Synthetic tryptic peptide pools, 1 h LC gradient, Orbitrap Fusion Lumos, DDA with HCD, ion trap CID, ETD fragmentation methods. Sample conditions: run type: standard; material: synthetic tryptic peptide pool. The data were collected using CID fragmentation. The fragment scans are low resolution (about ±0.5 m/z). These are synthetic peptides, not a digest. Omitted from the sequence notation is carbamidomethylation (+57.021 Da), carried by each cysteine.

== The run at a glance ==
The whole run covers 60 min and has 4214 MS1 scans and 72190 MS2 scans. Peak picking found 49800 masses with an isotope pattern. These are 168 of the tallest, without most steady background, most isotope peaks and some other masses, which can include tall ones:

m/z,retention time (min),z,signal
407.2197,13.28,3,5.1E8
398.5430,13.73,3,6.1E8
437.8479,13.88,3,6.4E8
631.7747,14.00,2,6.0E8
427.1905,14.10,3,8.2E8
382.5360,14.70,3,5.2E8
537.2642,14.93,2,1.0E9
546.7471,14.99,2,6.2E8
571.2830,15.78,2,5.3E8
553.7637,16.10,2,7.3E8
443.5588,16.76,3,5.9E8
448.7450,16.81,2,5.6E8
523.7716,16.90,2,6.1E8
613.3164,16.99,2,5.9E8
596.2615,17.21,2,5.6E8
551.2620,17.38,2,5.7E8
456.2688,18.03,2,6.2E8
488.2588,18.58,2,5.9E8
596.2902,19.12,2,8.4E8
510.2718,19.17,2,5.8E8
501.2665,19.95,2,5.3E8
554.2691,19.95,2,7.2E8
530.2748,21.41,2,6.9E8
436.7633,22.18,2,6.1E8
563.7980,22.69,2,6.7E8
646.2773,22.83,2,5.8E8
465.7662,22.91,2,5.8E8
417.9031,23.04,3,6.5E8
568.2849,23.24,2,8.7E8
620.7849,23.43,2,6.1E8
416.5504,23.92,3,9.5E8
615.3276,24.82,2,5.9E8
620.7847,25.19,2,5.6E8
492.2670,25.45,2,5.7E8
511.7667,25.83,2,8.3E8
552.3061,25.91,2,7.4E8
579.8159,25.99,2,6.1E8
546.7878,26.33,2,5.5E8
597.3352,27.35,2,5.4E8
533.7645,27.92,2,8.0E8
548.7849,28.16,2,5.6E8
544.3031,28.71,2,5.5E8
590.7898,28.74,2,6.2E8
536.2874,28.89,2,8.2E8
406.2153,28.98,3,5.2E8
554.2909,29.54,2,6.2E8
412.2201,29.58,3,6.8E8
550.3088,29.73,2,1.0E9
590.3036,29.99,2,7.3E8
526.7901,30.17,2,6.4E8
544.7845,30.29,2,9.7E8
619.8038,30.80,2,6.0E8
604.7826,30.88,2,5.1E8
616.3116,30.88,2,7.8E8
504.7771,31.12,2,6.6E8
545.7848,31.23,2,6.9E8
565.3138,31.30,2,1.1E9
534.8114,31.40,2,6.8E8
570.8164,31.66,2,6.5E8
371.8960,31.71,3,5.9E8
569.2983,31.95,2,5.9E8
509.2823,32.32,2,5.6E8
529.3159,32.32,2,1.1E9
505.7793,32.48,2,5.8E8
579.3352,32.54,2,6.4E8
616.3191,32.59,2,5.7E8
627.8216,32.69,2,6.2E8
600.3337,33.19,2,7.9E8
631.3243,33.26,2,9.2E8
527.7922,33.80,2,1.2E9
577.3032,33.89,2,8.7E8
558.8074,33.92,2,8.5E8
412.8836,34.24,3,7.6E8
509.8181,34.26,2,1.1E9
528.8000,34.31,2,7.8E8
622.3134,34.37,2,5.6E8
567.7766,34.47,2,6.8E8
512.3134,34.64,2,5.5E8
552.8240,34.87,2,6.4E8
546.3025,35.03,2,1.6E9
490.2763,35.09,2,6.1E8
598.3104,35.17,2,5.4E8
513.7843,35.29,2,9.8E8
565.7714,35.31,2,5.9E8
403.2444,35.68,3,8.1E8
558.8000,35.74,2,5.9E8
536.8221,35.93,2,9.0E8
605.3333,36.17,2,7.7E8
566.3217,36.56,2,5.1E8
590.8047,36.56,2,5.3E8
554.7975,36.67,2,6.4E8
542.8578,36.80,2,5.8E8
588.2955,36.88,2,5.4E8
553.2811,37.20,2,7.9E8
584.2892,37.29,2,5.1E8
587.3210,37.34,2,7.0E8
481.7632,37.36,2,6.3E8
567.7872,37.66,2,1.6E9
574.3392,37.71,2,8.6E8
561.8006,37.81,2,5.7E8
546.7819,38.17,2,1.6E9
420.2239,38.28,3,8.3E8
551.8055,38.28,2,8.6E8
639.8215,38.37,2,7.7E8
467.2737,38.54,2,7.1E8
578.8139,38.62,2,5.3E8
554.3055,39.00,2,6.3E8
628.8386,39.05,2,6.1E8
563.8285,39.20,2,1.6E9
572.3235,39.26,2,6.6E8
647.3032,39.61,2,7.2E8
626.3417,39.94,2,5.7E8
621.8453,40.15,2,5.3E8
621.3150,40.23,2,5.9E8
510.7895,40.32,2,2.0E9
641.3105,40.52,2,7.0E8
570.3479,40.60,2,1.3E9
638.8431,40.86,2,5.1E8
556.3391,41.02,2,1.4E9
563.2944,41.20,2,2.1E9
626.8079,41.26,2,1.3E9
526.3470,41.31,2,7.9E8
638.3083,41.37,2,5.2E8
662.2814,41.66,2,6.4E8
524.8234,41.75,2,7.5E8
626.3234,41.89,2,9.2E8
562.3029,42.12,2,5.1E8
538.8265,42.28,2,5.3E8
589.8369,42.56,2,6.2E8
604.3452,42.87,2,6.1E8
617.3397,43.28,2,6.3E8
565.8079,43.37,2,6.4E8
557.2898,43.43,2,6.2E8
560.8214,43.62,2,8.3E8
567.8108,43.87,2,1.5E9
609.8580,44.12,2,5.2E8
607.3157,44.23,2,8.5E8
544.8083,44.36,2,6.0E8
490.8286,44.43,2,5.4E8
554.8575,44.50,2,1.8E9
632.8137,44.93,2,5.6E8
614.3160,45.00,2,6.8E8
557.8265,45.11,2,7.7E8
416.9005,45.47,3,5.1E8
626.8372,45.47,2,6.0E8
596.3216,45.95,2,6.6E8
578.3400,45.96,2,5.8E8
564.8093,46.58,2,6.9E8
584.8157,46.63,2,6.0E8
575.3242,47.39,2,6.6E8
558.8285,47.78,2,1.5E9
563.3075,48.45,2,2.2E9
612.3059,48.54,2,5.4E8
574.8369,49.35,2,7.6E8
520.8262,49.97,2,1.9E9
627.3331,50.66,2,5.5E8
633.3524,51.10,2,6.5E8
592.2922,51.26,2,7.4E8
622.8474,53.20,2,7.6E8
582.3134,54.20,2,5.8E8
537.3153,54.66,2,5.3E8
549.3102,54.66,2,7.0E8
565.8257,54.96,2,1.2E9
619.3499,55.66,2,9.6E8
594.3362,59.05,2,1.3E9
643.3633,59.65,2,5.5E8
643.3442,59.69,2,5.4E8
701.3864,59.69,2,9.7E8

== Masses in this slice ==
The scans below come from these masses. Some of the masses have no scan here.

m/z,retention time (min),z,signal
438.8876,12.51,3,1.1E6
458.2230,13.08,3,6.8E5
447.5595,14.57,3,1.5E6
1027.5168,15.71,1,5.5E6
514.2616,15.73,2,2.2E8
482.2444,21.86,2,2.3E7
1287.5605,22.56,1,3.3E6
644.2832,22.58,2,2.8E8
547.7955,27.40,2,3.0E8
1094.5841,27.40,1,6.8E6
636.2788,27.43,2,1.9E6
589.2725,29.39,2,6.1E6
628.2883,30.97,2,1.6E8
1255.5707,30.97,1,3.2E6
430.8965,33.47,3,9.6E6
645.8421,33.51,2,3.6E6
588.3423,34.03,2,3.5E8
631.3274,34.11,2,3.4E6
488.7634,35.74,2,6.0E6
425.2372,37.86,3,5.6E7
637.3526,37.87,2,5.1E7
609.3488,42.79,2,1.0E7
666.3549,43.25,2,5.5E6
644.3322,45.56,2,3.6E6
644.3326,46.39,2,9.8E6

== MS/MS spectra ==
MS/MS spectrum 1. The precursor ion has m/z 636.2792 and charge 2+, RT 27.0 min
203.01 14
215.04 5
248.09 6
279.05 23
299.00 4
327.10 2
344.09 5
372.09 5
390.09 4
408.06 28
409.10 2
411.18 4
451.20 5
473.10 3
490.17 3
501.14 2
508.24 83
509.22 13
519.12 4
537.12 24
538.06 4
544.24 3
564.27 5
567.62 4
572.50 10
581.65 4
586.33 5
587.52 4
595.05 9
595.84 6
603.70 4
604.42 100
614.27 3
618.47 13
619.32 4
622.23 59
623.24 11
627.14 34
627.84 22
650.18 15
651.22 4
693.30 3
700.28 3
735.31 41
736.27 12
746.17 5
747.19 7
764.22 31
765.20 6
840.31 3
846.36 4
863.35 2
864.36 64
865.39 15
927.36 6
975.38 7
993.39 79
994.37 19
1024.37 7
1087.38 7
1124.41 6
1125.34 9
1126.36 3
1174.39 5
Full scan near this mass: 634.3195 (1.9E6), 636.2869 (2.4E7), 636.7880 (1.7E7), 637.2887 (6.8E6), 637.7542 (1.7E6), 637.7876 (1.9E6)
Proposed sequence: M(ox)MEELNPYTK - fairly high; MM(ox)EELNPYTK - very low
Too few site-determining ions to place the modification firmly.
Labelled peaks, taking the likeliest candidate:
203.01 14 ?
215.04 5 ?
248.09 6 y2
279.05 23 b2
299.00 4 ?
327.10 2 ?
344.09 5 ?
372.09 5 ?
390.09 4 b3-H2O
408.06 28 b3
409.10 2 b3 M+1
411.18 4 y3
451.20 5 ?
473.10 3 ?
490.17 3 y4-H2O
501.14 2 ?
508.24 83 y4
509.22 13 y4 M+1
519.12 4 b4-H2O
537.12 24 b4
538.06 4 b4 M+1
544.24 3 ?
564.27 5 ?
567.62 4 ?
572.50 10 ?
581.65 4 ?
586.33 5 ?
587.52 4 ?
595.05 9 ?
595.84 6 ?
603.70 4 ?
604.42 100 ?
614.27 3 ?
618.47 13 ?
619.32 4 ?
622.23 59 y5
623.24 11 y5 M+1
627.14 34 prec-H2O^2
627.84 22 ?
650.18 15 b5
651.22 4 b5 M+1
693.30 3 ?
700.28 3 ?
735.31 41 y6
736.27 12 y6 M+1
746.17 5 b6-H2O
747.19 7 b6-NH3
764.22 31 b6
765.20 6 b6 M+1
840.31 3 ?
846.36 4 y7-H2O
863.35 2 ?
864.36 64 y7
865.39 15 y7 M+1
927.36 6 ?
975.38 7 y8-H2O
993.39 79 y8
994.37 19 y8 M+1
1024.37 7 b8
1087.38 7 ?
1124.41 6 y9
1125.34 9 b9
1126.36 3 b9 M+1
1174.39 5 ?

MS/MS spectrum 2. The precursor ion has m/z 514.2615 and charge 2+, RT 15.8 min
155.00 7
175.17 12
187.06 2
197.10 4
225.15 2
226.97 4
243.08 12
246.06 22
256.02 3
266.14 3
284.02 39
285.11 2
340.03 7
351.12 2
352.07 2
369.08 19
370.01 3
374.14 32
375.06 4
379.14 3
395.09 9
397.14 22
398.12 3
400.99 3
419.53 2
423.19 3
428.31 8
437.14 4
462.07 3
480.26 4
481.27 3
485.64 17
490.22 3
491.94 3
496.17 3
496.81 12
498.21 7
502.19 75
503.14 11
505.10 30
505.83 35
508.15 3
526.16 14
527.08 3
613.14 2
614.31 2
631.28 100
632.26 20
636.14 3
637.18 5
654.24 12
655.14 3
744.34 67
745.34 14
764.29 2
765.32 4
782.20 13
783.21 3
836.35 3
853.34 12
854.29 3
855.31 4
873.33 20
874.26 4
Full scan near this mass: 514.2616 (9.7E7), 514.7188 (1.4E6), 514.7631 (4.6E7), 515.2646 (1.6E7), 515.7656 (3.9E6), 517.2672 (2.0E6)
Proposed sequence: (pyro)-QTALQQEAR - fairly high
Labelled peaks:
155.00 7 ?
175.17 12 y1
187.06 2 ?
197.10 4 ?
225.15 2 ?
226.97 4 ?
243.08 12 y4-H2O^2
246.06 22 y2
256.02 3 a3
266.14 3 b3-H2O
284.02 39 b3
285.11 2 ?
340.03 7 ?
351.12 2 ?
352.07 2 ?
369.08 19 ?
370.01 3 ?
374.14 32 ?
375.06 4 ?
379.14 3 b4-H2O
395.09 9 ?
397.14 22 b4
398.12 3 b4 M+1
400.99 3 ?
419.53 2 ?
423.19 3 ?
428.31 8 ?
437.14 4 ?
462.07 3 ?
480.26 4 ?
481.27 3 ?
485.64 17 ?
490.22 3 ?
491.94 3 ?
496.17 3 ?
496.81 12 ?
498.21 7 ?
502.19 75 ?
503.14 11 ?
505.10 30 prec-H2O^2
505.83 35 ?
508.15 3 b5-NH3
526.16 14 ?
527.08 3 ?
613.14 2 ?
614.31 2 ?
631.28 100 y5
632.26 20 y5 M+1
636.14 3 b6-NH3
637.18 5 ?
654.24 12 ?
655.14 3 ?
744.34 67 y6
745.34 14 y6 M+1
764.29 2 b7-H2O
765.32 4 b7-NH3
782.20 13 b7
783.21 3 b7 M+1
836.35 3 b8-NH3
853.34 12 b8
854.29 3 b8 M+1
855.31 4 ?
873.33 20 ?
874.26 4 ?

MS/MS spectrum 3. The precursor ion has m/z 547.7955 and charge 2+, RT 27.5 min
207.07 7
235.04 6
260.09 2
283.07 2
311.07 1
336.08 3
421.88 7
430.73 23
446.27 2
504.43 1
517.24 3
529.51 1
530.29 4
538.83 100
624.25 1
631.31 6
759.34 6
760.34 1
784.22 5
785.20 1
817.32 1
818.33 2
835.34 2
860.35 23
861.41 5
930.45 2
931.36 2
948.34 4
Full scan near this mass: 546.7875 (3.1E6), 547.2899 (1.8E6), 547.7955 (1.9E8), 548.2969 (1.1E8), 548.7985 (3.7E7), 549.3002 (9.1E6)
Proposed sequence: SFTQNSGLIK - high
Labelled peaks:
207.07 7 a2
235.04 6 b2
260.09 2 y2
283.07 2 ?
311.07 1 ?
336.08 3 b3
421.88 7 y8-H2O^2
430.73 23 y8^2
446.27 2 ?
504.43 1 ?
517.24 3 y5
529.51 1 ?
530.29 4 ?
538.83 100 prec-H2O^2
624.25 1 ?
631.31 6 y6
759.34 6 y7
760.34 1 y7 M+1
784.22 5 ?
785.20 1 ?
817.32 1 b8-H2O
818.33 2 b8-NH3
835.34 2 b8
860.35 23 y8
861.41 5 y8 M+1
930.45 2 ?
931.36 2 b9-NH3
948.34 4 b9

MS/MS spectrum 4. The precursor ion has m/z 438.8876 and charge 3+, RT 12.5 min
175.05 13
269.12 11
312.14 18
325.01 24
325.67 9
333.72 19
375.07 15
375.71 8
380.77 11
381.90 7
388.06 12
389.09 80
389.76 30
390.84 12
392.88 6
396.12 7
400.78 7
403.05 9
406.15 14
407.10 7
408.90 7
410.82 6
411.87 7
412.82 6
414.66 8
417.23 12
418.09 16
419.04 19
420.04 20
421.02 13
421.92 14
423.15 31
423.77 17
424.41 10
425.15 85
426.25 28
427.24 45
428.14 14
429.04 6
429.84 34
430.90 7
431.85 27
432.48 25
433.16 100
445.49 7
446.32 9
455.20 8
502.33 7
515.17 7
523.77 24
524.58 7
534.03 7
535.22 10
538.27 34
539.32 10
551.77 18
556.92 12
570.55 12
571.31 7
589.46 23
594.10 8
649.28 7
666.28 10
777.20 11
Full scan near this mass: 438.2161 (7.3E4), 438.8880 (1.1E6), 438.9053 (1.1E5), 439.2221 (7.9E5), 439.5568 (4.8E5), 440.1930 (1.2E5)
Proposed sequence: HMHENQIIHR - high
Labelled peaks:
175.05 13 y1
269.12 11 b2
312.14 18 y2
325.01 24 ?
325.67 9 ?
333.72 19 y5^2
375.07 15 ?
375.71 8 ?
380.77 11 ?
381.90 7 ?
388.06 12 b3-H2O
389.09 80 b6^2
389.76 30 ?
390.84 12 ?
392.88 6 ?
396.12 7 ?
400.78 7 ?
403.05 9 ?
406.15 14 b3
407.10 7 ?
408.90 7 ?
410.82 6 ?
411.87 7 ?
412.82 6 ?
414.66 8 ?
417.23 12 ?
418.09 16 ?
419.04 19 ?
420.04 20 ?
421.02 13 ?
421.92 14 ?
423.15 31 ?
423.77 17 ?
424.41 10 ?
425.15 85 y3
426.25 28 y3 M+1
427.24 45 ?
428.14 14 ?
429.04 6 ?
429.84 34 ?
430.90 7 ?
431.85 27 ?
432.48 25 ?
433.16 100 prec-H2O^3
445.49 7 ?
446.32 9 ?
455.20 8 y7^2
502.33 7 b8^2
515.17 7 ?
523.77 24 y8^2
524.58 7 ?
534.03 7 ?
535.22 10 b4
538.27 34 y4
539.32 10 y4 M+1
551.77 18 ?
556.92 12 ?
570.55 12 ?
571.31 7 ?
589.46 23 y9^2
594.10 8 ?
649.28 7 b5
666.28 10 y5
777.20 11 b6

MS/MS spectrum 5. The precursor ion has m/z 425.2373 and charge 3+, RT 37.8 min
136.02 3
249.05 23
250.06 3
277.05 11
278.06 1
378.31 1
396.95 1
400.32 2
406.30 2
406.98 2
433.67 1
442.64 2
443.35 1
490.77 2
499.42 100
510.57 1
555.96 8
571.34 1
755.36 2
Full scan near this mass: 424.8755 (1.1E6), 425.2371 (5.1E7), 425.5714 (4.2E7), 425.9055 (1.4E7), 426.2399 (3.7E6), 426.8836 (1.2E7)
Proposed sequence: YIIELNHMIK - fairly high
Labelled peaks:
136.02 3 ?
249.05 23 a2
250.06 3 ?
277.05 11 b2
278.06 1 ?
378.31 1 ?
396.95 1 ?
400.32 2 ?
406.30 2 ?
406.98 2 ?
433.67 1 ?
442.64 2 ?
443.35 1 ?
490.77 2 ?
499.42 100 y8^2
510.57 1 ?
555.96 8 ?
571.34 1 ?
755.36 2 ?

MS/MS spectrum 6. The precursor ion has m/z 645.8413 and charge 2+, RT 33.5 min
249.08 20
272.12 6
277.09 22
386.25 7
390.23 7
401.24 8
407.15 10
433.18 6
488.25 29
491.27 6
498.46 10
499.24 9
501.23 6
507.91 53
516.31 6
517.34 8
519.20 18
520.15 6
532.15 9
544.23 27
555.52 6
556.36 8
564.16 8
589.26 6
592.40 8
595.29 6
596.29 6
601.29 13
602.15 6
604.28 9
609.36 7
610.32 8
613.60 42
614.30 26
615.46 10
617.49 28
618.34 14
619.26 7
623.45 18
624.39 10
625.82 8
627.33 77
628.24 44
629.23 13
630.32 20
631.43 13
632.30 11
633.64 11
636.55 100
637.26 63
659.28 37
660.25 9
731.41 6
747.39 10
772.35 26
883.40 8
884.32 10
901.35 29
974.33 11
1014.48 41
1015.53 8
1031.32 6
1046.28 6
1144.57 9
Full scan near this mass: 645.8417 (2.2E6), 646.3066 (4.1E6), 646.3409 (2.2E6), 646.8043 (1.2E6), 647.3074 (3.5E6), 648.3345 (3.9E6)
Proposed sequence: YIIELN(deam)HM(ox)IK - high
Labelled peaks:
249.08 20 a2
272.12 6 ?
277.09 22 b2
386.25 7 ?
390.23 7 b3
401.24 8 ?
407.15 10 y3
433.18 6 ?
488.25 29 ?
491.27 6 a4
498.46 10 ?
499.24 9 ?
501.23 6 b4-H2O
507.91 53 y8^2
516.31 6 ?
517.34 8 ?
519.20 18 b4
520.15 6 b4 M+1
532.15 9 ?
544.23 27 y4
555.52 6 ?
556.36 8 ?
564.16 8 ?
589.26 6 ?
592.40 8 ?
595.29 6 ?
596.29 6 ?
601.29 13 ?
602.15 6 ?
604.28 9 a5
609.36 7 ?
610.32 8 ?
613.60 42 ?
614.30 26 b5-H2O
615.46 10 b5-H2O M+1
617.49 28 ?
618.34 14 ?
619.26 7 ?
623.45 18 ?
624.39 10 ?
625.82 8 ?
627.33 77 ?
628.24 44 ?
629.23 13 ?
630.32 20 ?
631.43 13 ?
632.30 11 ?
633.64 11 ?
636.55 100 prec-H2O^2
637.26 63 ?
659.28 37 y5
660.25 9 y5 M+1
731.41 6 ?
747.39 10 b6
772.35 26 y6
883.40 8 y7-H2O
884.32 10 b7 or y7-NH3
901.35 29 y7
974.33 11 ?
1014.48 41 y8
1015.53 8 y8 M+1
1031.32 6 b8
1046.28 6 ?
1144.57 9 b9

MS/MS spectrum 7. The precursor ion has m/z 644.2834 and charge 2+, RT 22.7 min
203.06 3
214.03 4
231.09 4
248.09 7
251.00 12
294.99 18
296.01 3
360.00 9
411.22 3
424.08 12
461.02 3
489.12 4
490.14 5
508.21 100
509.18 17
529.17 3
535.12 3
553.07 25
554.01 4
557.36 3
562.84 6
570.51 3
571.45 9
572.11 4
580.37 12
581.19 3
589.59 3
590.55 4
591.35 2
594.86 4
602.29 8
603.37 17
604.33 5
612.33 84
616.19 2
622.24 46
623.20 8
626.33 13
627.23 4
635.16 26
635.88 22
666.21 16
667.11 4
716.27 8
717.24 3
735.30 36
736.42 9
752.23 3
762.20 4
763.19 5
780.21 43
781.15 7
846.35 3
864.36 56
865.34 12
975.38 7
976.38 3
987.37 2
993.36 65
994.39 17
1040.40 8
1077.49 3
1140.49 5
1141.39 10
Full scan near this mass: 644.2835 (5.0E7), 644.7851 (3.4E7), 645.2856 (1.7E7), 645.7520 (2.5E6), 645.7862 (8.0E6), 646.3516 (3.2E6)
Relative to scan 1, this peptide measures about 16.01 Da heavier. The peaks in common include that scan's y2, y3, y4, y5, y6, y7 and y8. Shifted by that mass: scan 1's b2 to 294.99, b3 to 424.08, b4 to 553.07, b5 to 666.21, b6 to 780.21.
Proposed sequence: M(ox)M(ox)EELNPYTK - high
Labelled peaks:
203.06 3 ?
214.03 4 ?
231.09 4 y2-NH3
248.09 7 y2
251.00 12 ?
294.99 18 b2
296.01 3 ?
360.00 9 ?
411.22 3 y3
424.08 12 b3
461.02 3 ?
489.12 4 ?
490.14 5 y4-H2O
508.21 100 y4
509.18 17 y4 M+1
529.17 3 ?
535.12 3 b4-H2O
553.07 25 b4
554.01 4 b4 M+1
557.36 3 ?
562.84 6 ?
570.51 3 ?
571.45 9 ?
572.11 4 ?
580.37 12 ?
581.19 3 ?
589.59 3 ?
590.55 4 ?
591.35 2 ?
594.86 4 ?
602.29 8 ?
603.37 17 ?
604.33 5 ?
612.33 84 ?
616.19 2 ?
622.24 46 y5
623.20 8 y5 M+1
626.33 13 ?
627.23 4 ?
635.16 26 prec-H2O^2
635.88 22 ?
666.21 16 b5
667.11 4 b5 M+1
716.27 8 ?
717.24 3 ?
735.30 36 y6
736.42 9 y6 M+1
752.23 3 a6
762.20 4 b6-H2O
763.19 5 b6-NH3
780.21 43 b6
781.15 7 b6 M+1
846.35 3 y7-H2O
864.36 56 y7
865.34 12 y7 M+1
975.38 7 y8-H2O
976.38 3 ?
987.37 2 ?
993.36 65 y8
994.39 17 y8 M+1
1040.40 8 b8
1077.49 3 ?
1140.49 5 y9
1141.39 10 b9

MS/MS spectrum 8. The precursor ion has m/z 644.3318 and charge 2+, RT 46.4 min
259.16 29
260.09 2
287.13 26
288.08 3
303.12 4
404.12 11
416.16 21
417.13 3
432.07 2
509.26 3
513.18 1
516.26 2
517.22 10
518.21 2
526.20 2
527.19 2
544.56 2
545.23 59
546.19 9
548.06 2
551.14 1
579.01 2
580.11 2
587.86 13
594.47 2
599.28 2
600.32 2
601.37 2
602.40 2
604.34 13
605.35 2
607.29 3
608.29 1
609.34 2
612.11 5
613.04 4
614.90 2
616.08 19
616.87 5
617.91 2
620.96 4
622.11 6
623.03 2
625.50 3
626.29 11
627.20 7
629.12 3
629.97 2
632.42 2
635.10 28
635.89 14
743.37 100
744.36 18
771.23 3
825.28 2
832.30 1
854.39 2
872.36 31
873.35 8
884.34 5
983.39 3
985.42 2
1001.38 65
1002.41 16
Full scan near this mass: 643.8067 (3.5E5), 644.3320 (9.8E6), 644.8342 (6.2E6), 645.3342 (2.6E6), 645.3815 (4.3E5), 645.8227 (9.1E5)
Proposed sequence: (+26)-LFEEPELTQR - medium
Labelled peaks:
259.16 29 a2
260.09 2 ?
287.13 26 b2
288.08 3 ?
303.12 4 y2
404.12 11 y3
416.16 21 b3
417.13 3 b3 M+1
432.07 2 ?
509.26 3 ?
513.18 1 ?
516.26 2 ?
517.22 10 y4
518.21 2 y4 M+1
526.20 2 ?
527.19 2 ?
544.56 2 ?
545.23 59 b4
546.19 9 b4 M+1
548.06 2 ?
551.14 1 ?
579.01 2 ?
580.11 2 ?
587.86 13 ?
594.47 2 ?
599.28 2 ?
600.32 2 ?
601.37 2 ?
602.40 2 ?
604.34 13 ?
605.35 2 ?
607.29 3 ?
608.29 1 ?
609.34 2 ?
612.11 5 ?
613.04 4 ?
614.90 2 ?
616.08 19 ?
616.87 5 ?
617.91 2 ?
620.96 4 ?
622.11 6 ?
623.03 2 ?
625.50 3 ?
626.29 11 ?
627.20 7 ?
629.12 3 ?
629.97 2 ?
632.42 2 ?
635.10 28 prec-H2O^2
635.89 14 ?
743.37 100 y6
744.36 18 y6 M+1
771.23 3 b6
825.28 2 ?
832.30 1 ?
854.39 2 ?
872.36 31 y7
873.35 8 y7 M+1
884.34 5 b7
983.39 3 y8-H2O
985.42 2 b8
1001.38 65 y8
1002.41 16 y8 M+1

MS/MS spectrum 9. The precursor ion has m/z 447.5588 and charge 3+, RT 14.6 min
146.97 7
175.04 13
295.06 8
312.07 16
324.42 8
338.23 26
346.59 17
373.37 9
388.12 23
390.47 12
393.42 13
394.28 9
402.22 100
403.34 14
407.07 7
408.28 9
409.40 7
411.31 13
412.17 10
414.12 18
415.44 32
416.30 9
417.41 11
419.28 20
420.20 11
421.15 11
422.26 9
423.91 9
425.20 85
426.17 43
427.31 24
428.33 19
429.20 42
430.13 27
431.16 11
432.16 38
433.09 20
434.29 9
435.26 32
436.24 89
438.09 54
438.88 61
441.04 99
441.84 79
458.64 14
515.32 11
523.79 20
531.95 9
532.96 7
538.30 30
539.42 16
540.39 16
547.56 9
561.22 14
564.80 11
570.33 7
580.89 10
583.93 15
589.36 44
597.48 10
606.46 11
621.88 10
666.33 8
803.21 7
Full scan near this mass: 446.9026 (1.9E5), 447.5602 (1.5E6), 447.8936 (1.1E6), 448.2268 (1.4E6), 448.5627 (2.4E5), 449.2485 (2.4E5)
Relative to scan 4, this peptide measures about 26.01 Da heavier. Recurring here: scan 4's y1, y2, y3, y4, y5, y8^2 and y9^2. Shifted by that mass, divided by the ion's charge: scan 4's b3 to 432.16, b4 to 561.22, b6 to 803.21, b6^2 to 402.22.
Proposed sequence: (+26)-HMHENQIIHR - fairly high
Labelled peaks:
146.97 7 ?
175.04 13 y1
295.06 8 ?
312.07 16 y2
324.42 8 ?
338.23 26 b5^2
346.59 17 ?
373.37 9 ?
388.12 23 ?
390.47 12 ?
393.42 13 ?
394.28 9 ?
402.22 100 b6^2
403.34 14 ?
407.07 7 y3-H2O
408.28 9 ?
409.40 7 ?
411.31 13 ?
412.17 10 ?
414.12 18 b3-H2O
415.44 32 ?
416.30 9 ?
417.41 11 ?
419.28 20 ?
420.20 11 ?
421.15 11 ?
422.26 9 ?
423.91 9 ?
425.20 85 y3
426.17 43 ?
427.31 24 ?
428.33 19 ?
429.20 42 ?
430.13 27 ?
431.16 11 ?
432.16 38 b3
433.09 20 ?
434.29 9 ?
435.26 32 ?
436.24 89 ?
438.09 54 ?
438.88 61 ?
441.04 99 ?
441.84 79 ?
458.64 14 b7^2
515.32 11 ?
523.79 20 y8^2
531.95 9 ?
532.96 7 ?
538.30 30 y4
539.42 16 ?
540.39 16 ?
547.56 9 ?
561.22 14 b4
564.80 11 ?
570.33 7 ?
580.89 10 ?
583.93 15 b9^2
589.36 44 y9^2
597.48 10 ?
606.46 11 ?
621.88 10 ?
666.33 8 y5
803.21 7 b6

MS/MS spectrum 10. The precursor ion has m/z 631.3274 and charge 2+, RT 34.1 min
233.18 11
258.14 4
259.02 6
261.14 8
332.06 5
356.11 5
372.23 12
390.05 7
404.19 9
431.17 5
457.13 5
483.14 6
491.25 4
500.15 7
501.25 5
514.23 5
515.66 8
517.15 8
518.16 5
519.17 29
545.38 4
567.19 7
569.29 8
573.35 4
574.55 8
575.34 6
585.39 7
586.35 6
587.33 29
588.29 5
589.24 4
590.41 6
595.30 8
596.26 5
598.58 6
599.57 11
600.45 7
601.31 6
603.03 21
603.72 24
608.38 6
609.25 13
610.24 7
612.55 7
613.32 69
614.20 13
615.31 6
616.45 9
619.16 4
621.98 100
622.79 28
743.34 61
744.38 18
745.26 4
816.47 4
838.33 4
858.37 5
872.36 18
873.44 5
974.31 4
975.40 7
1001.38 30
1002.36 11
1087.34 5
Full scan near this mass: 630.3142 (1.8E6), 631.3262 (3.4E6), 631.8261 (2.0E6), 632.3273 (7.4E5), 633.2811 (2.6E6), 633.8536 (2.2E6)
Proposed sequence: LFEEPELTQR - high
Labelled peaks:
233.18 11 a2
258.14 4 ?
259.02 6 ?
261.14 8 b2
332.06 5 ?
356.11 5 ?
372.23 12 b3-H2O or y6^2
390.05 7 b3
404.19 9 y3
431.17 5 ?
457.13 5 ?
483.14 6 ?
491.25 4 a4
500.15 7 y4-NH3
501.25 5 ?
514.23 5 ?
515.66 8 ?
517.15 8 y4
518.16 5 ?
519.17 29 b4
545.38 4 ?
567.19 7 ?
569.29 8 ?
573.35 4 ?
574.55 8 ?
575.34 6 ?
585.39 7 ?
586.35 6 ?
587.33 29 ?
588.29 5 ?
589.24 4 ?
590.41 6 ?
595.30 8 ?
596.26 5 ?
598.58 6 ?
599.57 11 ?
600.45 7 ?
601.31 6 ?
603.03 21 ?
603.72 24 ?
608.38 6 ?
609.25 13 ?
610.24 7 ?
612.55 7 ?
613.32 69 ?
614.20 13 ?
615.31 6 ?
616.45 9 ?
619.16 4 ?
621.98 100 prec-H2O^2
622.79 28 ?
743.34 61 y6
744.38 18 y6 M+1
745.26 4 b6
816.47 4 ?
838.33 4 ?
858.37 5 b7
872.36 18 y7
873.44 5 y7 M+1
974.31 4 ?
975.40 7 ?
1001.38 30 y8
1002.36 11 y8 M+1
1087.34 5 ?

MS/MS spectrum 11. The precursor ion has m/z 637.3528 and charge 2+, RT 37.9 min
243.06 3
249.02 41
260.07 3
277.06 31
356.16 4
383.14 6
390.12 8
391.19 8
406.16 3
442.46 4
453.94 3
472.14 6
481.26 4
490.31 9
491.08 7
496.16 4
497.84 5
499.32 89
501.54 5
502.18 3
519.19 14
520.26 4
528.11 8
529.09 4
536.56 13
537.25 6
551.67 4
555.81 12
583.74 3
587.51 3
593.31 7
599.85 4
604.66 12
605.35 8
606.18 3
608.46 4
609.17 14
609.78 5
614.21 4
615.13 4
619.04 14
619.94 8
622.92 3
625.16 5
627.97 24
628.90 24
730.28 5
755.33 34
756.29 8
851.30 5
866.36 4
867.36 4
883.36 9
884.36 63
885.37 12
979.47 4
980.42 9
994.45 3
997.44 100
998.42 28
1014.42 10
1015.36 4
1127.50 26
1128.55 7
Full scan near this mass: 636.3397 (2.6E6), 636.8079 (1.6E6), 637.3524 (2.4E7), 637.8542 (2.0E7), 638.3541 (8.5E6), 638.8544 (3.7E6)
Relative to scan 6, this peptide measures about 16.98 Da lighter. Recurring here: scan 6's b2, b3 and b4. Shifted by that mass: that scan's b8 to 1014.42, b9 to 1127.50, y6 to 755.33, y7 to 884.36, y8 to 997.44.
Proposed sequence: YIIELNHMIK - high
Labelled peaks:
243.06 3 y2-NH3
249.02 41 a2
260.07 3 y2
277.06 31 b2
356.16 4 ?
383.14 6 ?
390.12 8 b3
391.19 8 y3
406.16 3 ?
442.46 4 ?
453.94 3 ?
472.14 6 ?
481.26 4 ?
490.31 9 y8-H2O^2
491.08 7 ?
496.16 4 ?
497.84 5 ?
499.32 89 y8^2
501.54 5 ?
502.18 3 ?
519.19 14 b4
520.26 4 b4 M+1
528.11 8 y4
529.09 4 y4 M+1
536.56 13 ?
537.25 6 ?
551.67 4 ?
555.81 12 y9^2
583.74 3 ?
587.51 3 ?
593.31 7 ?
599.85 4 ?
604.66 12 ?
605.35 8 ?
606.18 3 ?
608.46 4 ?
609.17 14 ?
609.78 5 ?
614.21 4 b5-H2O
615.13 4 ?
619.04 14 ?
619.94 8 ?
622.92 3 ?
625.16 5 y5-NH3
627.97 24 ?
628.90 24 ?
730.28 5 ?
755.33 34 y6
756.29 8 y6 M+1
851.30 5 ?
866.36 4 ?
867.36 4 ?
883.36 9 b7
884.36 63 y7
885.37 12 y7 M+1
979.47 4 y8-H2O
980.42 9 y8-NH3
994.45 3 ?
997.44 100 y8
998.42 28 y8 M+1
1014.42 10 b8
1015.36 4 b8 M+1
1127.50 26 b9
1128.55 7 b9 M+1

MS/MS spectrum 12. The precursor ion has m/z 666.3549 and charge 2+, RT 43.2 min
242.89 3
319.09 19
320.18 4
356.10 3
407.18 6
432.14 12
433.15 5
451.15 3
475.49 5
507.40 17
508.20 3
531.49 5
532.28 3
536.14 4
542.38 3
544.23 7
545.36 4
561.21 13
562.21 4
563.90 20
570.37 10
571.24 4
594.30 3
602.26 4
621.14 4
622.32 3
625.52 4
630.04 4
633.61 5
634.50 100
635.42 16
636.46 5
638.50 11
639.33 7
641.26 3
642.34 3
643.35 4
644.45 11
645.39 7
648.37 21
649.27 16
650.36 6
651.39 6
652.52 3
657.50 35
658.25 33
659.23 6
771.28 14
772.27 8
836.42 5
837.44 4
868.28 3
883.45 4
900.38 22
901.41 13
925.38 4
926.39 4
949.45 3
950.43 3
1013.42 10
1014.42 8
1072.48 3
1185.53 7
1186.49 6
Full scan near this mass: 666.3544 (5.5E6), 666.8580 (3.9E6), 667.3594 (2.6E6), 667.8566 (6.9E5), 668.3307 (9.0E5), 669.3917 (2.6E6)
Against scan 6, the neutral mass is about 41.03 Da heavier. Recurring here: scan 6's y3 and y4. Moved by the same mass: that scan's b8 to 1072.48, b9 to 1185.53.
Proposed sequence: (ac)-YIIELNHM(ox)IK - fairly high
Labelled peaks:
242.89 3 ?
319.09 19 b2
320.18 4 ?
356.10 3 ?
407.18 6 y3
432.14 12 b3
433.15 5 b3 M+1
451.15 3 ?
475.49 5 ?
507.40 17 y8^2
508.20 3 ?
531.49 5 ?
532.28 3 ?
536.14 4 ?
542.38 3 ?
544.23 7 y4
545.36 4 ?
561.21 13 b4
562.21 4 b4 M+1
563.90 20 y9^2
570.37 10 ?
571.24 4 ?
594.30 3 ?
602.26 4 ?
621.14 4 ?
622.32 3 ?
625.52 4 ?
630.04 4 ?
633.61 5 ?
634.50 100 ?
635.42 16 ?
636.46 5 ?
638.50 11 ?
639.33 7 ?
641.26 3 y5-NH3
642.34 3 ?
643.35 4 ?
644.45 11 ?
645.39 7 ?
648.37 21 ?
649.27 16 ?
650.36 6 ?
651.39 6 ?
652.52 3 ?
657.50 35 prec-H2O^2
658.25 33 y5
659.23 6 y5 M+1
771.28 14 y6 or b6-NH3
772.27 8 ?
836.42 5 ?
837.44 4 ?
868.28 3 ?
883.45 4 y7-NH3
900.38 22 y7
901.41 13 y7 M+1
925.38 4 b7
926.39 4 ?
949.45 3 ?
950.43 3 ?
1013.42 10 y8
1014.42 8 y8 M+1
1072.48 3 b8
1185.53 7 b9
1186.49 6 b9 M+1

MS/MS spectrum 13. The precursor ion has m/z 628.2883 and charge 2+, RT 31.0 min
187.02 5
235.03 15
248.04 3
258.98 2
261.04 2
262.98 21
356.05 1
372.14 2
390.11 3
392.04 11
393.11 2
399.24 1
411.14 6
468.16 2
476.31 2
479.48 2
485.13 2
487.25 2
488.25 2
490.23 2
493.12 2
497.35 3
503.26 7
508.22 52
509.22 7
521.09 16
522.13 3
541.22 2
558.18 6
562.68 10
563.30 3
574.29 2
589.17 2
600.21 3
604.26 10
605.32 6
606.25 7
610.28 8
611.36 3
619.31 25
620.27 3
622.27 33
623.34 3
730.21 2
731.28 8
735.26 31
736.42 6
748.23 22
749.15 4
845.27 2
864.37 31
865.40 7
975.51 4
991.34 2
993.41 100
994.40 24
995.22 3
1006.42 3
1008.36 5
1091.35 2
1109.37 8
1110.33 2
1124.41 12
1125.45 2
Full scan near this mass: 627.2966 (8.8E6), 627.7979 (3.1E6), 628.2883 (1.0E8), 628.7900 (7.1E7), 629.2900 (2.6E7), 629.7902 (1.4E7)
Compared with scan 1, the neutral mass is about 15.98 Da lighter. Shared peaks include that scan's y2, y3, y4, y5, y6, y7, y8 and y9. Moved by the same mass: scan 1's b2 to 262.98, b3 to 392.04, b4 to 521.09, b6 to 748.23, b8 to 1008.36.
Proposed sequence: MMEELNPYTK - high
Labelled peaks:
187.02 5 ?
235.03 15 a2
248.04 3 y2
258.98 2 ?
261.04 2 ?
262.98 21 b2
356.05 1 ?
372.14 2 ?
390.11 3 ?
392.04 11 b3
393.11 2 ?
399.24 1 ?
411.14 6 y3
468.16 2 ?
476.31 2 ?
479.48 2 ?
485.13 2 ?
487.25 2 ?
488.25 2 ?
490.23 2 ?
493.12 2 ?
497.35 3 y8^2
503.26 7 ?
508.22 52 y4
509.22 7 y4 M+1
521.09 16 b4
522.13 3 b4 M+1
541.22 2 ?
558.18 6 ?
562.68 10 y9^2
563.30 3 ?
574.29 2 ?
589.17 2 ?
600.21 3 ?
604.26 10 y5-H2O
605.32 6 ?
606.25 7 a5
610.28 8 ?
611.36 3 ?
619.31 25 prec-H2O^2
620.27 3 ?
622.27 33 y5
623.34 3 y5 M+1
730.21 2 b6-H2O
731.28 8 b6-NH3
735.26 31 y6
736.42 6 y6 M+1
748.23 22 b6
749.15 4 b6 M+1
845.27 2 b7
864.37 31 y7
865.40 7 y7 M+1
975.51 4 y8-H2O
991.34 2 b8-NH3
993.41 100 y8
994.40 24 y8 M+1
995.22 3 ?
1006.42 3 ?
1008.36 5 b8
1091.35 2 b9-H2O
1109.37 8 b9
1110.33 2 b9 M+1
1124.41 12 y9
1125.45 2 y9 M+1

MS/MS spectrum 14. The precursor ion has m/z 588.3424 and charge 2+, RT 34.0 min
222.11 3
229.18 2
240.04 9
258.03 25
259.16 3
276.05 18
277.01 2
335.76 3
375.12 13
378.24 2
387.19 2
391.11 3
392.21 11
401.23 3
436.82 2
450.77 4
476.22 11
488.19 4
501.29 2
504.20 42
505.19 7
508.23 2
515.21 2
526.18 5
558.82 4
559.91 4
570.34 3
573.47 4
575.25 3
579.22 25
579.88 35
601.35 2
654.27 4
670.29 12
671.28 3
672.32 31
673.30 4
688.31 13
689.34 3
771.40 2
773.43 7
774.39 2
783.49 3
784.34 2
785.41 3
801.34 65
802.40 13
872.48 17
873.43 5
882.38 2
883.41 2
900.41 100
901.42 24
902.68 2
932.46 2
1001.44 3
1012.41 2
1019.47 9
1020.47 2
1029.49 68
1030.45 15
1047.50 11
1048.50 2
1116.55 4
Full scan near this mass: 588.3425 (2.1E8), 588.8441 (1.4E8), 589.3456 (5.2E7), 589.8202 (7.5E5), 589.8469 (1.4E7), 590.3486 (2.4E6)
Proposed sequence: RSFIPSLVEK - high
Labelled peaks:
222.11 3 ?
229.18 2 ?
240.04 9 ?
258.03 25 y2-H2O
259.16 3 ?
276.05 18 y2
277.01 2 ?
335.76 3 ?
375.12 13 y3
378.24 2 ?
387.19 2 ?
391.11 3 b3
392.21 11 ?
401.23 3 ?
436.82 2 ?
450.77 4 ?
476.22 11 a4
488.19 4 y4
501.29 2 ?
504.20 42 b4
505.19 7 b4 M+1
508.23 2 ?
515.21 2 ?
526.18 5 ?
558.82 4 ?
559.91 4 ?
570.34 3 ?
573.47 4 ?
575.25 3 y5
579.22 25 prec-H2O^2
579.88 35 ?
601.35 2 b5
654.27 4 y6-H2O
670.29 12 b6-H2O
671.28 3 ?
672.32 31 y6
673.30 4 y6 M+1
688.31 13 b6
689.34 3 b6 M+1
771.40 2 ?
773.43 7 a7
774.39 2 ?
783.49 3 b7-H2O
784.34 2 ?
785.41 3 y7
801.34 65 b7
802.40 13 b7 M+1
872.48 17 a8
873.43 5 ?
882.38 2 ?
883.41 2 b8-NH3
900.41 100 b8
901.42 24 b8 M+1
902.68 2 ?
932.46 2 y8
1001.44 3 ?
1012.41 2 b9-NH3
1019.47 9 y9
1020.47 2 y9 M+1
1029.49 68 b9
1030.45 15 b9 M+1
1047.50 11 ?
1048.50 2 ?
1116.55 4 ?

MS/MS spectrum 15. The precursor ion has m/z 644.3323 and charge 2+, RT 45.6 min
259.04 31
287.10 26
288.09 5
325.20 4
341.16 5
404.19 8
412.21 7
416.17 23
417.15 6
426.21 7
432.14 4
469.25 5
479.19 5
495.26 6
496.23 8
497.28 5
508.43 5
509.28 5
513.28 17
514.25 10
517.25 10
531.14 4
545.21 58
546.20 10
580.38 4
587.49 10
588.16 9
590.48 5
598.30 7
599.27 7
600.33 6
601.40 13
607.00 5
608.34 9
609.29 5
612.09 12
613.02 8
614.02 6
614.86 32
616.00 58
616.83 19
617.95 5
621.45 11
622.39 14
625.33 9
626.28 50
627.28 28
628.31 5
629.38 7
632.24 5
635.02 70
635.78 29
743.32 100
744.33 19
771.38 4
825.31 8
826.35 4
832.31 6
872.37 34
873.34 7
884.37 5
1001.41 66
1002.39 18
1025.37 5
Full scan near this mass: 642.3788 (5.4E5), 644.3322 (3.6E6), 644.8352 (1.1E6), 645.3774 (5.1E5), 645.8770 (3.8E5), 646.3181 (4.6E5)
Against scan 10, the neutral mass is about 26.01 Da heavier. The peaks in common include that scan's y3, y4, y6, y7 and y8. Moved by the same mass: that scan's b2 to 287.10, b3 to 416.17, b4 to 545.21, b6 to 771.38, b7 to 884.37.
Proposed sequence: (+26)-LFEEPELTQR - fairly high
Labelled peaks:
259.04 31 a2
287.10 26 b2
288.09 5 ?
325.20 4 ?
341.16 5 ?
404.19 8 y3
412.21 7 ?
416.17 23 b3
417.15 6 b3 M+1
426.21 7 ?
432.14 4 ?
469.25 5 ?
479.19 5 ?
495.26 6 ?
496.23 8 ?
497.28 5 ?
508.43 5 ?
509.28 5 ?
513.28 17 ?
514.25 10 ?
517.25 10 y4
531.14 4 ?
545.21 58 b4
546.20 10 b4 M+1
580.38 4 ?
587.49 10 ?
588.16 9 ?
590.48 5 ?
598.30 7 ?
599.27 7 ?
600.33 6 ?
601.40 13 ?
607.00 5 ?
608.34 9 ?
609.29 5 ?
612.09 12 ?
613.02 8 ?
614.02 6 ?
614.86 32 ?
616.00 58 ?
616.83 19 ?
617.95 5 ?
621.45 11 ?
622.39 14 ?
625.33 9 ?
626.28 50 ?
627.28 28 ?
628.31 5 ?
629.38 7 ?
632.24 5 ?
635.02 70 prec-H2O^2
635.78 29 ?
743.32 100 y6
744.33 19 y6 M+1
771.38 4 b6
825.31 8 ?
826.35 4 ?
832.31 6 ?
872.37 34 y7
873.34 7 y7 M+1
884.37 5 b7
1001.41 66 y8
1002.39 18 y8 M+1
1025.37 5 ?

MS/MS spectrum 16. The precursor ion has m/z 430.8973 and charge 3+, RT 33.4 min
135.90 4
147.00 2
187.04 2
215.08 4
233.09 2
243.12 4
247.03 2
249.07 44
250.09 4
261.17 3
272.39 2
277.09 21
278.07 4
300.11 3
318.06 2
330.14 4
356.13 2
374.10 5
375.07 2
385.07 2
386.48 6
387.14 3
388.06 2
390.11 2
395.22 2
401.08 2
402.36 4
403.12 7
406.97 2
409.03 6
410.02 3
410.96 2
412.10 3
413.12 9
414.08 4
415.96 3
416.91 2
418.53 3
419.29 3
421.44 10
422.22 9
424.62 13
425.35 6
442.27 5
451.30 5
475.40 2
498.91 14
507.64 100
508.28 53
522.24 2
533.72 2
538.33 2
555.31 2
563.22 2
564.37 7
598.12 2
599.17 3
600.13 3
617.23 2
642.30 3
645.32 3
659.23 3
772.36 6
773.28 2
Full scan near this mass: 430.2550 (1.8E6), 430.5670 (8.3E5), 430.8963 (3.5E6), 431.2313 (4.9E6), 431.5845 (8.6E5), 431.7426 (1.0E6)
Same neutral mass as scan 6, in a different charge state and at about the same time. Recurring here: that scan's b2, y5, y6 and y8^2.
Proposed sequence: YIIELN(deam)HM(ox)IK - fairly high
Labelled peaks:
135.90 4 ?
147.00 2 ?
187.04 2 ?
215.08 4 ?
233.09 2 ?
243.12 4 ?
247.03 2 ?
249.07 44 a2
250.09 4 ?
261.17 3 ?
272.39 2 ?
277.09 21 b2
278.07 4 ?
300.11 3 ?
318.06 2 ?
330.14 4 y5^2
356.13 2 ?
374.10 5 ?
375.07 2 ?
385.07 2 ?
386.48 6 ?
387.14 3 ?
388.06 2 ?
390.11 2 ?
395.22 2 ?
401.08 2 ?
402.36 4 ?
403.12 7 ?
406.97 2 ?
409.03 6 ?
410.02 3 ?
410.96 2 ?
412.10 3 ?
413.12 9 ?
414.08 4 ?
415.96 3 ?
416.91 2 ?
418.53 3 ?
419.29 3 ?
421.44 10 ?
422.22 9 ?
424.62 13 ?
425.35 6 ?
442.27 5 ?
451.30 5 y7^2
475.40 2 ?
498.91 14 y8-H2O^2
507.64 100 y8^2
508.28 53 ?
522.24 2 ?
533.72 2 ?
538.33 2 ?
555.31 2 ?
563.22 2 ?
564.37 7 ?
598.12 2 ?
599.17 3 ?
600.13 3 ?
617.23 2 ?
642.30 3 ?
645.32 3 ?
659.23 3 y5
772.36 6 y6
773.28 2 y6 M+1

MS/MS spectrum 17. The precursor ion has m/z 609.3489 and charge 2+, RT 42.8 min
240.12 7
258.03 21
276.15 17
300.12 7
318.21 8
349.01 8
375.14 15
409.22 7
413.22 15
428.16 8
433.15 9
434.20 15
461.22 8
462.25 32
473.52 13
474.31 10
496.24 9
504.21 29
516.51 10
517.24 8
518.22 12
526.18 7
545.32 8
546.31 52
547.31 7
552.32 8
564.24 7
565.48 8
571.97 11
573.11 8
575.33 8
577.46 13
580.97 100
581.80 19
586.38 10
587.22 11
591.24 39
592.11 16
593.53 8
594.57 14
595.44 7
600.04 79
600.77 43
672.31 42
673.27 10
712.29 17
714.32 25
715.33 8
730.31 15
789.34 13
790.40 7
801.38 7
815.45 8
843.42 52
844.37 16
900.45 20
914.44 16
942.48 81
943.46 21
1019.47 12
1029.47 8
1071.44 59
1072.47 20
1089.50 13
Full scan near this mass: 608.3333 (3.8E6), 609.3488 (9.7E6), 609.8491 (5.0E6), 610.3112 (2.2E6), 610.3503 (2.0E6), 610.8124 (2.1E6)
Relative to scan 14, the neutral mass is about 42.01 Da heavier. The peaks in common include that scan's y2, y3, y5, y6 and y9. Moved by the same mass: that scan's b3 to 433.15, b4 to 546.31, b6 to 730.31, b7 to 843.42, b8 to 942.48.
Proposed sequence: (ac)-RSFIPSLVEK - medium
Labelled peaks:
240.12 7 ?
258.03 21 a2 or y2-H2O
276.15 17 y2
300.12 7 ?
318.21 8 ?
349.01 8 ?
375.14 15 y3
409.22 7 ?
413.22 15 ?
428.16 8 ?
433.15 9 b3
434.20 15 ?
461.22 8 ?
462.25 32 ?
473.52 13 ?
474.31 10 ?
496.24 9 ?
504.21 29 ?
516.51 10 ?
517.24 8 ?
518.22 12 a4
526.18 7 ?
545.32 8 ?
546.31 52 b4
547.31 7 b4 M+1
552.32 8 ?
564.24 7 ?
565.48 8 ?
571.97 11 ?
573.11 8 ?
575.33 8 y5
577.46 13 ?
580.97 100 ?
581.80 19 ?
586.38 10 ?
587.22 11 ?
591.24 39 ?
592.11 16 ?
593.53 8 ?
594.57 14 ?
595.44 7 ?
600.04 79 prec-H2O^2
600.77 43 ?
672.31 42 y6
673.27 10 y6 M+1
712.29 17 b6-H2O
714.32 25 ?
715.33 8 ?
730.31 15 b6
789.34 13 ?
790.40 7 ?
801.38 7 ?
815.45 8 a7
843.42 52 b7
844.37 16 b7 M+1
900.45 20 ?
914.44 16 y8-H2O or a8
942.48 81 b8
943.46 21 b8 M+1
1019.47 12 y9
1029.47 8 ?
1071.44 59 b9
1072.47 20 b9 M+1
1089.50 13 ?

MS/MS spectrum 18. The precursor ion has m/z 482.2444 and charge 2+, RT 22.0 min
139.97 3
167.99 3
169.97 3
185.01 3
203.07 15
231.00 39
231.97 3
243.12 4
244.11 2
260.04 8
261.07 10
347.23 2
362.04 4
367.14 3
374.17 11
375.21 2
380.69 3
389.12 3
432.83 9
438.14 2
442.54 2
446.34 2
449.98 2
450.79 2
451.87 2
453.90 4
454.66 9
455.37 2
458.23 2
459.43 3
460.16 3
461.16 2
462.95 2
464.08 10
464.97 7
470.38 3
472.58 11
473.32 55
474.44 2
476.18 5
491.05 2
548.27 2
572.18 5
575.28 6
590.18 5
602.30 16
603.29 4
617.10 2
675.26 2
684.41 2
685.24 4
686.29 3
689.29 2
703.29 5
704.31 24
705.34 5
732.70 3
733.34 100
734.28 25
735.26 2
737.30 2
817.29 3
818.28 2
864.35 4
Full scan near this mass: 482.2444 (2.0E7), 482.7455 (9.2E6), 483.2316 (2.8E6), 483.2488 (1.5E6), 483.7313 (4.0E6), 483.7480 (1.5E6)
Proposed sequence: ETMEVINK - high
Labelled peaks:
139.97 3 ?
167.99 3 ?
169.97 3 ?
185.01 3 ?
203.07 15 a2
231.00 39 b2
231.97 3 ?
243.12 4 y2-H2O
244.11 2 ?
260.04 8 ?
261.07 10 y2
347.23 2 ?
362.04 4 b3
367.14 3 y6^2
374.17 11 y3
375.21 2 y3 M+1
380.69 3 ?
389.12 3 ?
432.83 9 ?
438.14 2 ?
442.54 2 ?
446.34 2 ?
449.98 2 ?
450.79 2 ?
451.87 2 ?
453.90 4 ?
454.66 9 ?
455.37 2 ?
458.23 2 ?
459.43 3 ?
460.16 3 ?
461.16 2 ?
462.95 2 ?
464.08 10 ?
464.97 7 ?
470.38 3 ?
472.58 11 ?
473.32 55 ?
474.44 2 ?
476.18 5 ?
491.05 2 b4
548.27 2 ?
572.18 5 b5-H2O
575.28 6 ?
590.18 5 b5
602.30 16 y5
603.29 4 y5 M+1
617.10 2 ?
675.26 2 ?
684.41 2 ?
685.24 4 b6-H2O
686.29 3 ?
689.29 2 ?
703.29 5 b6
704.31 24 ?
705.34 5 ?
732.70 3 ?
733.34 100 y6
734.28 25 y6 M+1
735.26 2 ?
737.30 2 ?
817.29 3 b7
818.28 2 b7 M+1
864.35 4 ?

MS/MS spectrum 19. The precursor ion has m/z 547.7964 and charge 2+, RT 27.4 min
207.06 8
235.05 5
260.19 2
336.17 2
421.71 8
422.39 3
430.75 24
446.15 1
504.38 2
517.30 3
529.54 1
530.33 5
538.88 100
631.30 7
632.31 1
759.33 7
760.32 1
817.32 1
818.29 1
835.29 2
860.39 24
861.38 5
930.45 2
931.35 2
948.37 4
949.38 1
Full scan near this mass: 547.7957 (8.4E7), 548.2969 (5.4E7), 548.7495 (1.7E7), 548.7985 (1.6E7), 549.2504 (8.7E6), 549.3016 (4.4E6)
The same precursor as scan 3 and at about the same time. Recurring here: scan 3's b8, b9, y2, y5, y6, y7, y8 and y8^2.
Proposed sequence: SFTQNSGLIK - high
Labelled peaks:
207.06 8 a2
235.05 5 b2
260.19 2 y2
336.17 2 b3
421.71 8 y8-H2O^2
422.39 3 ?
430.75 24 y8^2
446.15 1 b4-H2O
504.38 2 ?
517.30 3 y5
529.54 1 ?
530.33 5 ?
538.88 100 prec-H2O^2
631.30 7 y6
632.31 1 y6 M+1
759.33 7 y7
760.32 1 y7 M+1
817.32 1 b8-H2O
818.29 1 b8-NH3
835.29 2 b8
860.39 24 y8
861.38 5 y8 M+1
930.45 2 b9-H2O
931.35 2 ?
948.37 4 b9
949.38 1 b9 M+1

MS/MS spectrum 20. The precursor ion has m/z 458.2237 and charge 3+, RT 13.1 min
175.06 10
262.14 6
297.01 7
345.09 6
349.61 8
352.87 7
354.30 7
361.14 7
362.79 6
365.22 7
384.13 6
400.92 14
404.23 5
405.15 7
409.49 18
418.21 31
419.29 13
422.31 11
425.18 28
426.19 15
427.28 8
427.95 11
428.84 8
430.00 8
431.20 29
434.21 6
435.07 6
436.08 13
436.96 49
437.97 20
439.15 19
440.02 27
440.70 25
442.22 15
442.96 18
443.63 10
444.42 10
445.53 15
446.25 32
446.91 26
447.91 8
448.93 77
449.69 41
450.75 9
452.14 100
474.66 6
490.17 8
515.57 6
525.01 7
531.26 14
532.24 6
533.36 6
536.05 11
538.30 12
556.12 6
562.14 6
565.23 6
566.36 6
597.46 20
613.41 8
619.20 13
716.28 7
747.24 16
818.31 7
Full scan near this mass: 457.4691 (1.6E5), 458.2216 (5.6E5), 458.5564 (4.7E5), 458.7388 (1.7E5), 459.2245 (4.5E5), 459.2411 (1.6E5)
Against scan 4, the neutral mass is about 58.01 Da heavier. Recurring here: that scan's y1, y3 and y4. Shifted by that mass, divided by the ion's charge: that scan's b6^2 to 418.21, b8^2 to 531.26.
Proposed sequence: (ac)-HM(ox)HENQIIHR - low
Labelled peaks:
175.06 10 y1
262.14 6 ?
297.01 7 ?
345.09 6 ?
349.61 8 ?
352.87 7 ?
354.30 7 b5^2
361.14 7 ?
362.79 6 ?
365.22 7 ?
384.13 6 ?
400.92 14 ?
404.23 5 ?
405.15 7 ?
409.49 18 ?
418.21 31 b6^2
419.29 13 ?
422.31 11 ?
425.18 28 y3
426.19 15 ?
427.28 8 ?
427.95 11 ?
428.84 8 ?
430.00 8 ?
431.20 29 ?
434.21 6 ?
435.07 6 ?
436.08 13 a3
436.96 49 ?
437.97 20 ?
439.15 19 ?
440.02 27 ?
440.70 25 ?
442.22 15 ?
442.96 18 ?
443.63 10 ?
444.42 10 ?
445.53 15 ?
446.25 32 b3-H2O or y7-H2O^2
446.91 26 ?
447.91 8 ?
448.93 77 ?
449.69 41 ?
450.75 9 ?
452.14 100 prec-H2O^3
474.66 6 b7^2
490.17 8 ?
515.57 6 ?
525.01 7 ?
531.26 14 b8^2
532.24 6 ?
533.36 6 ?
536.05 11 ?
538.30 12 y4
556.12 6 ?
562.14 6 ?
565.23 6 ?
566.36 6 ?
597.46 20 y9^2
613.41 8 ?
619.20 13 ?
716.28 7 ?
747.24 16 ?
818.31 7 ?

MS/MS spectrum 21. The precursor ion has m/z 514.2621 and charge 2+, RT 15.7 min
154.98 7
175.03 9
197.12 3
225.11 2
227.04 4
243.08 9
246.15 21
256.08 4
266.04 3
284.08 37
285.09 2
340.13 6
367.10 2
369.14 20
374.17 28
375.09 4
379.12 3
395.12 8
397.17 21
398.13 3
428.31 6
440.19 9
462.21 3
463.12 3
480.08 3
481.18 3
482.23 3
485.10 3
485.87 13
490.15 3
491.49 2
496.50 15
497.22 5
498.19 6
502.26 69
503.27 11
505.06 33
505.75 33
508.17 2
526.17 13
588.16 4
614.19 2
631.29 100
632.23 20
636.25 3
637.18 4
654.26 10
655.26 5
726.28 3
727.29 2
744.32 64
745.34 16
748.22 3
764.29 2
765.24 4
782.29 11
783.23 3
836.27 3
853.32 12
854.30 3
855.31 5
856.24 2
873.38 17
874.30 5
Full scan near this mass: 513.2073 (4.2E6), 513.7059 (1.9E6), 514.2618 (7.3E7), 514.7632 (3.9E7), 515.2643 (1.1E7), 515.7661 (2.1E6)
The same precursor as scan 2 and at about the same time. Shared peaks include scan 2's b3, b4, b7, b8, y1, y2, y5 and y6.
Proposed sequence: (pyro)-QTALQQEAR - fairly high
Labelled peaks:
154.98 7 ?
175.03 9 y1
197.12 3 ?
225.11 2 ?
227.04 4 ?
243.08 9 y4-H2O^2
246.15 21 y2
256.08 4 a3
266.04 3 b3-H2O
284.08 37 b3
285.09 2 ?
340.13 6 ?
367.10 2 ?
369.14 20 a4
374.17 28 ?
375.09 4 ?
379.12 3 b4-H2O
395.12 8 ?
397.17 21 b4
398.13 3 b4 M+1
428.31 6 ?
440.19 9 ?
462.21 3 ?
463.12 3 ?
480.08 3 ?
481.18 3 ?
482.23 3 ?
485.10 3 ?
485.87 13 ?
490.15 3 ?
491.49 2 ?
496.50 15 ?
497.22 5 a5
498.19 6 ?
502.26 69 ?
503.27 11 ?
505.06 33 prec-H2O^2
505.75 33 ?
508.17 2 b5-NH3
526.17 13 ?
588.16 4 ?
614.19 2 ?
631.29 100 y5
632.23 20 y5 M+1
636.25 3 b6-NH3
637.18 4 ?
654.26 10 ?
655.26 5 ?
726.28 3 y6-H2O
727.29 2 ?
744.32 64 y6
745.34 16 y6 M+1
748.22 3 ?
764.29 2 b7-H2O
765.24 4 b7-NH3
782.29 11 b7
783.23 3 b7 M+1
836.27 3 b8-NH3
853.32 12 b8
854.30 3 b8 M+1
855.31 5 ?
856.24 2 ?
873.38 17 ?
874.30 5 ?

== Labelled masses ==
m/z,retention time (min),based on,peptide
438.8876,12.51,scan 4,HMHENQIIHR
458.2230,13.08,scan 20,(ac)-HM(ox)HENQIIHR (uncertain)
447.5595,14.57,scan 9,(+26)-HMHENQIIHR
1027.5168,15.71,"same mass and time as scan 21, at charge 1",(pyro)-QTALQQEAR
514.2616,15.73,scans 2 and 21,(pyro)-QTALQQEAR
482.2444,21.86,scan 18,ETMEVINK
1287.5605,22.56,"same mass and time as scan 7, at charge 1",M(ox)M(ox)EELNPYTK
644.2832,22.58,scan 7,M(ox)M(ox)EELNPYTK
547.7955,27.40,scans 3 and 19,SFTQNSGLIK
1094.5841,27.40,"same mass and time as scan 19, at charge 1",SFTQNSGLIK
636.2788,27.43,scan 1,M(ox)MEELNPYTK (site uncertain)
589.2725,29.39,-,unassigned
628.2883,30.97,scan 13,MMEELNPYTK
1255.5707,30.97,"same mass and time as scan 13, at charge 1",MMEELNPYTK
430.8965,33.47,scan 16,YIIELN(deam)HM(ox)IK
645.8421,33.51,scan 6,YIIELN(deam)HM(ox)IK
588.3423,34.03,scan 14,RSFIPSLVEK
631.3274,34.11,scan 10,LFEEPELTQR
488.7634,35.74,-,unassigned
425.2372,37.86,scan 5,YIIELNHMIK
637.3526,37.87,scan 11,YIIELNHMIK
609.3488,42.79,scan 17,(ac)-RSFIPSLVEK (uncertain)
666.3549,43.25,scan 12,(ac)-YIIELNHM(ox)IK
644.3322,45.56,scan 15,(+26)-LFEEPELTQR
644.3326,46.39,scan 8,(+26)-LFEEPELTQR (uncertain)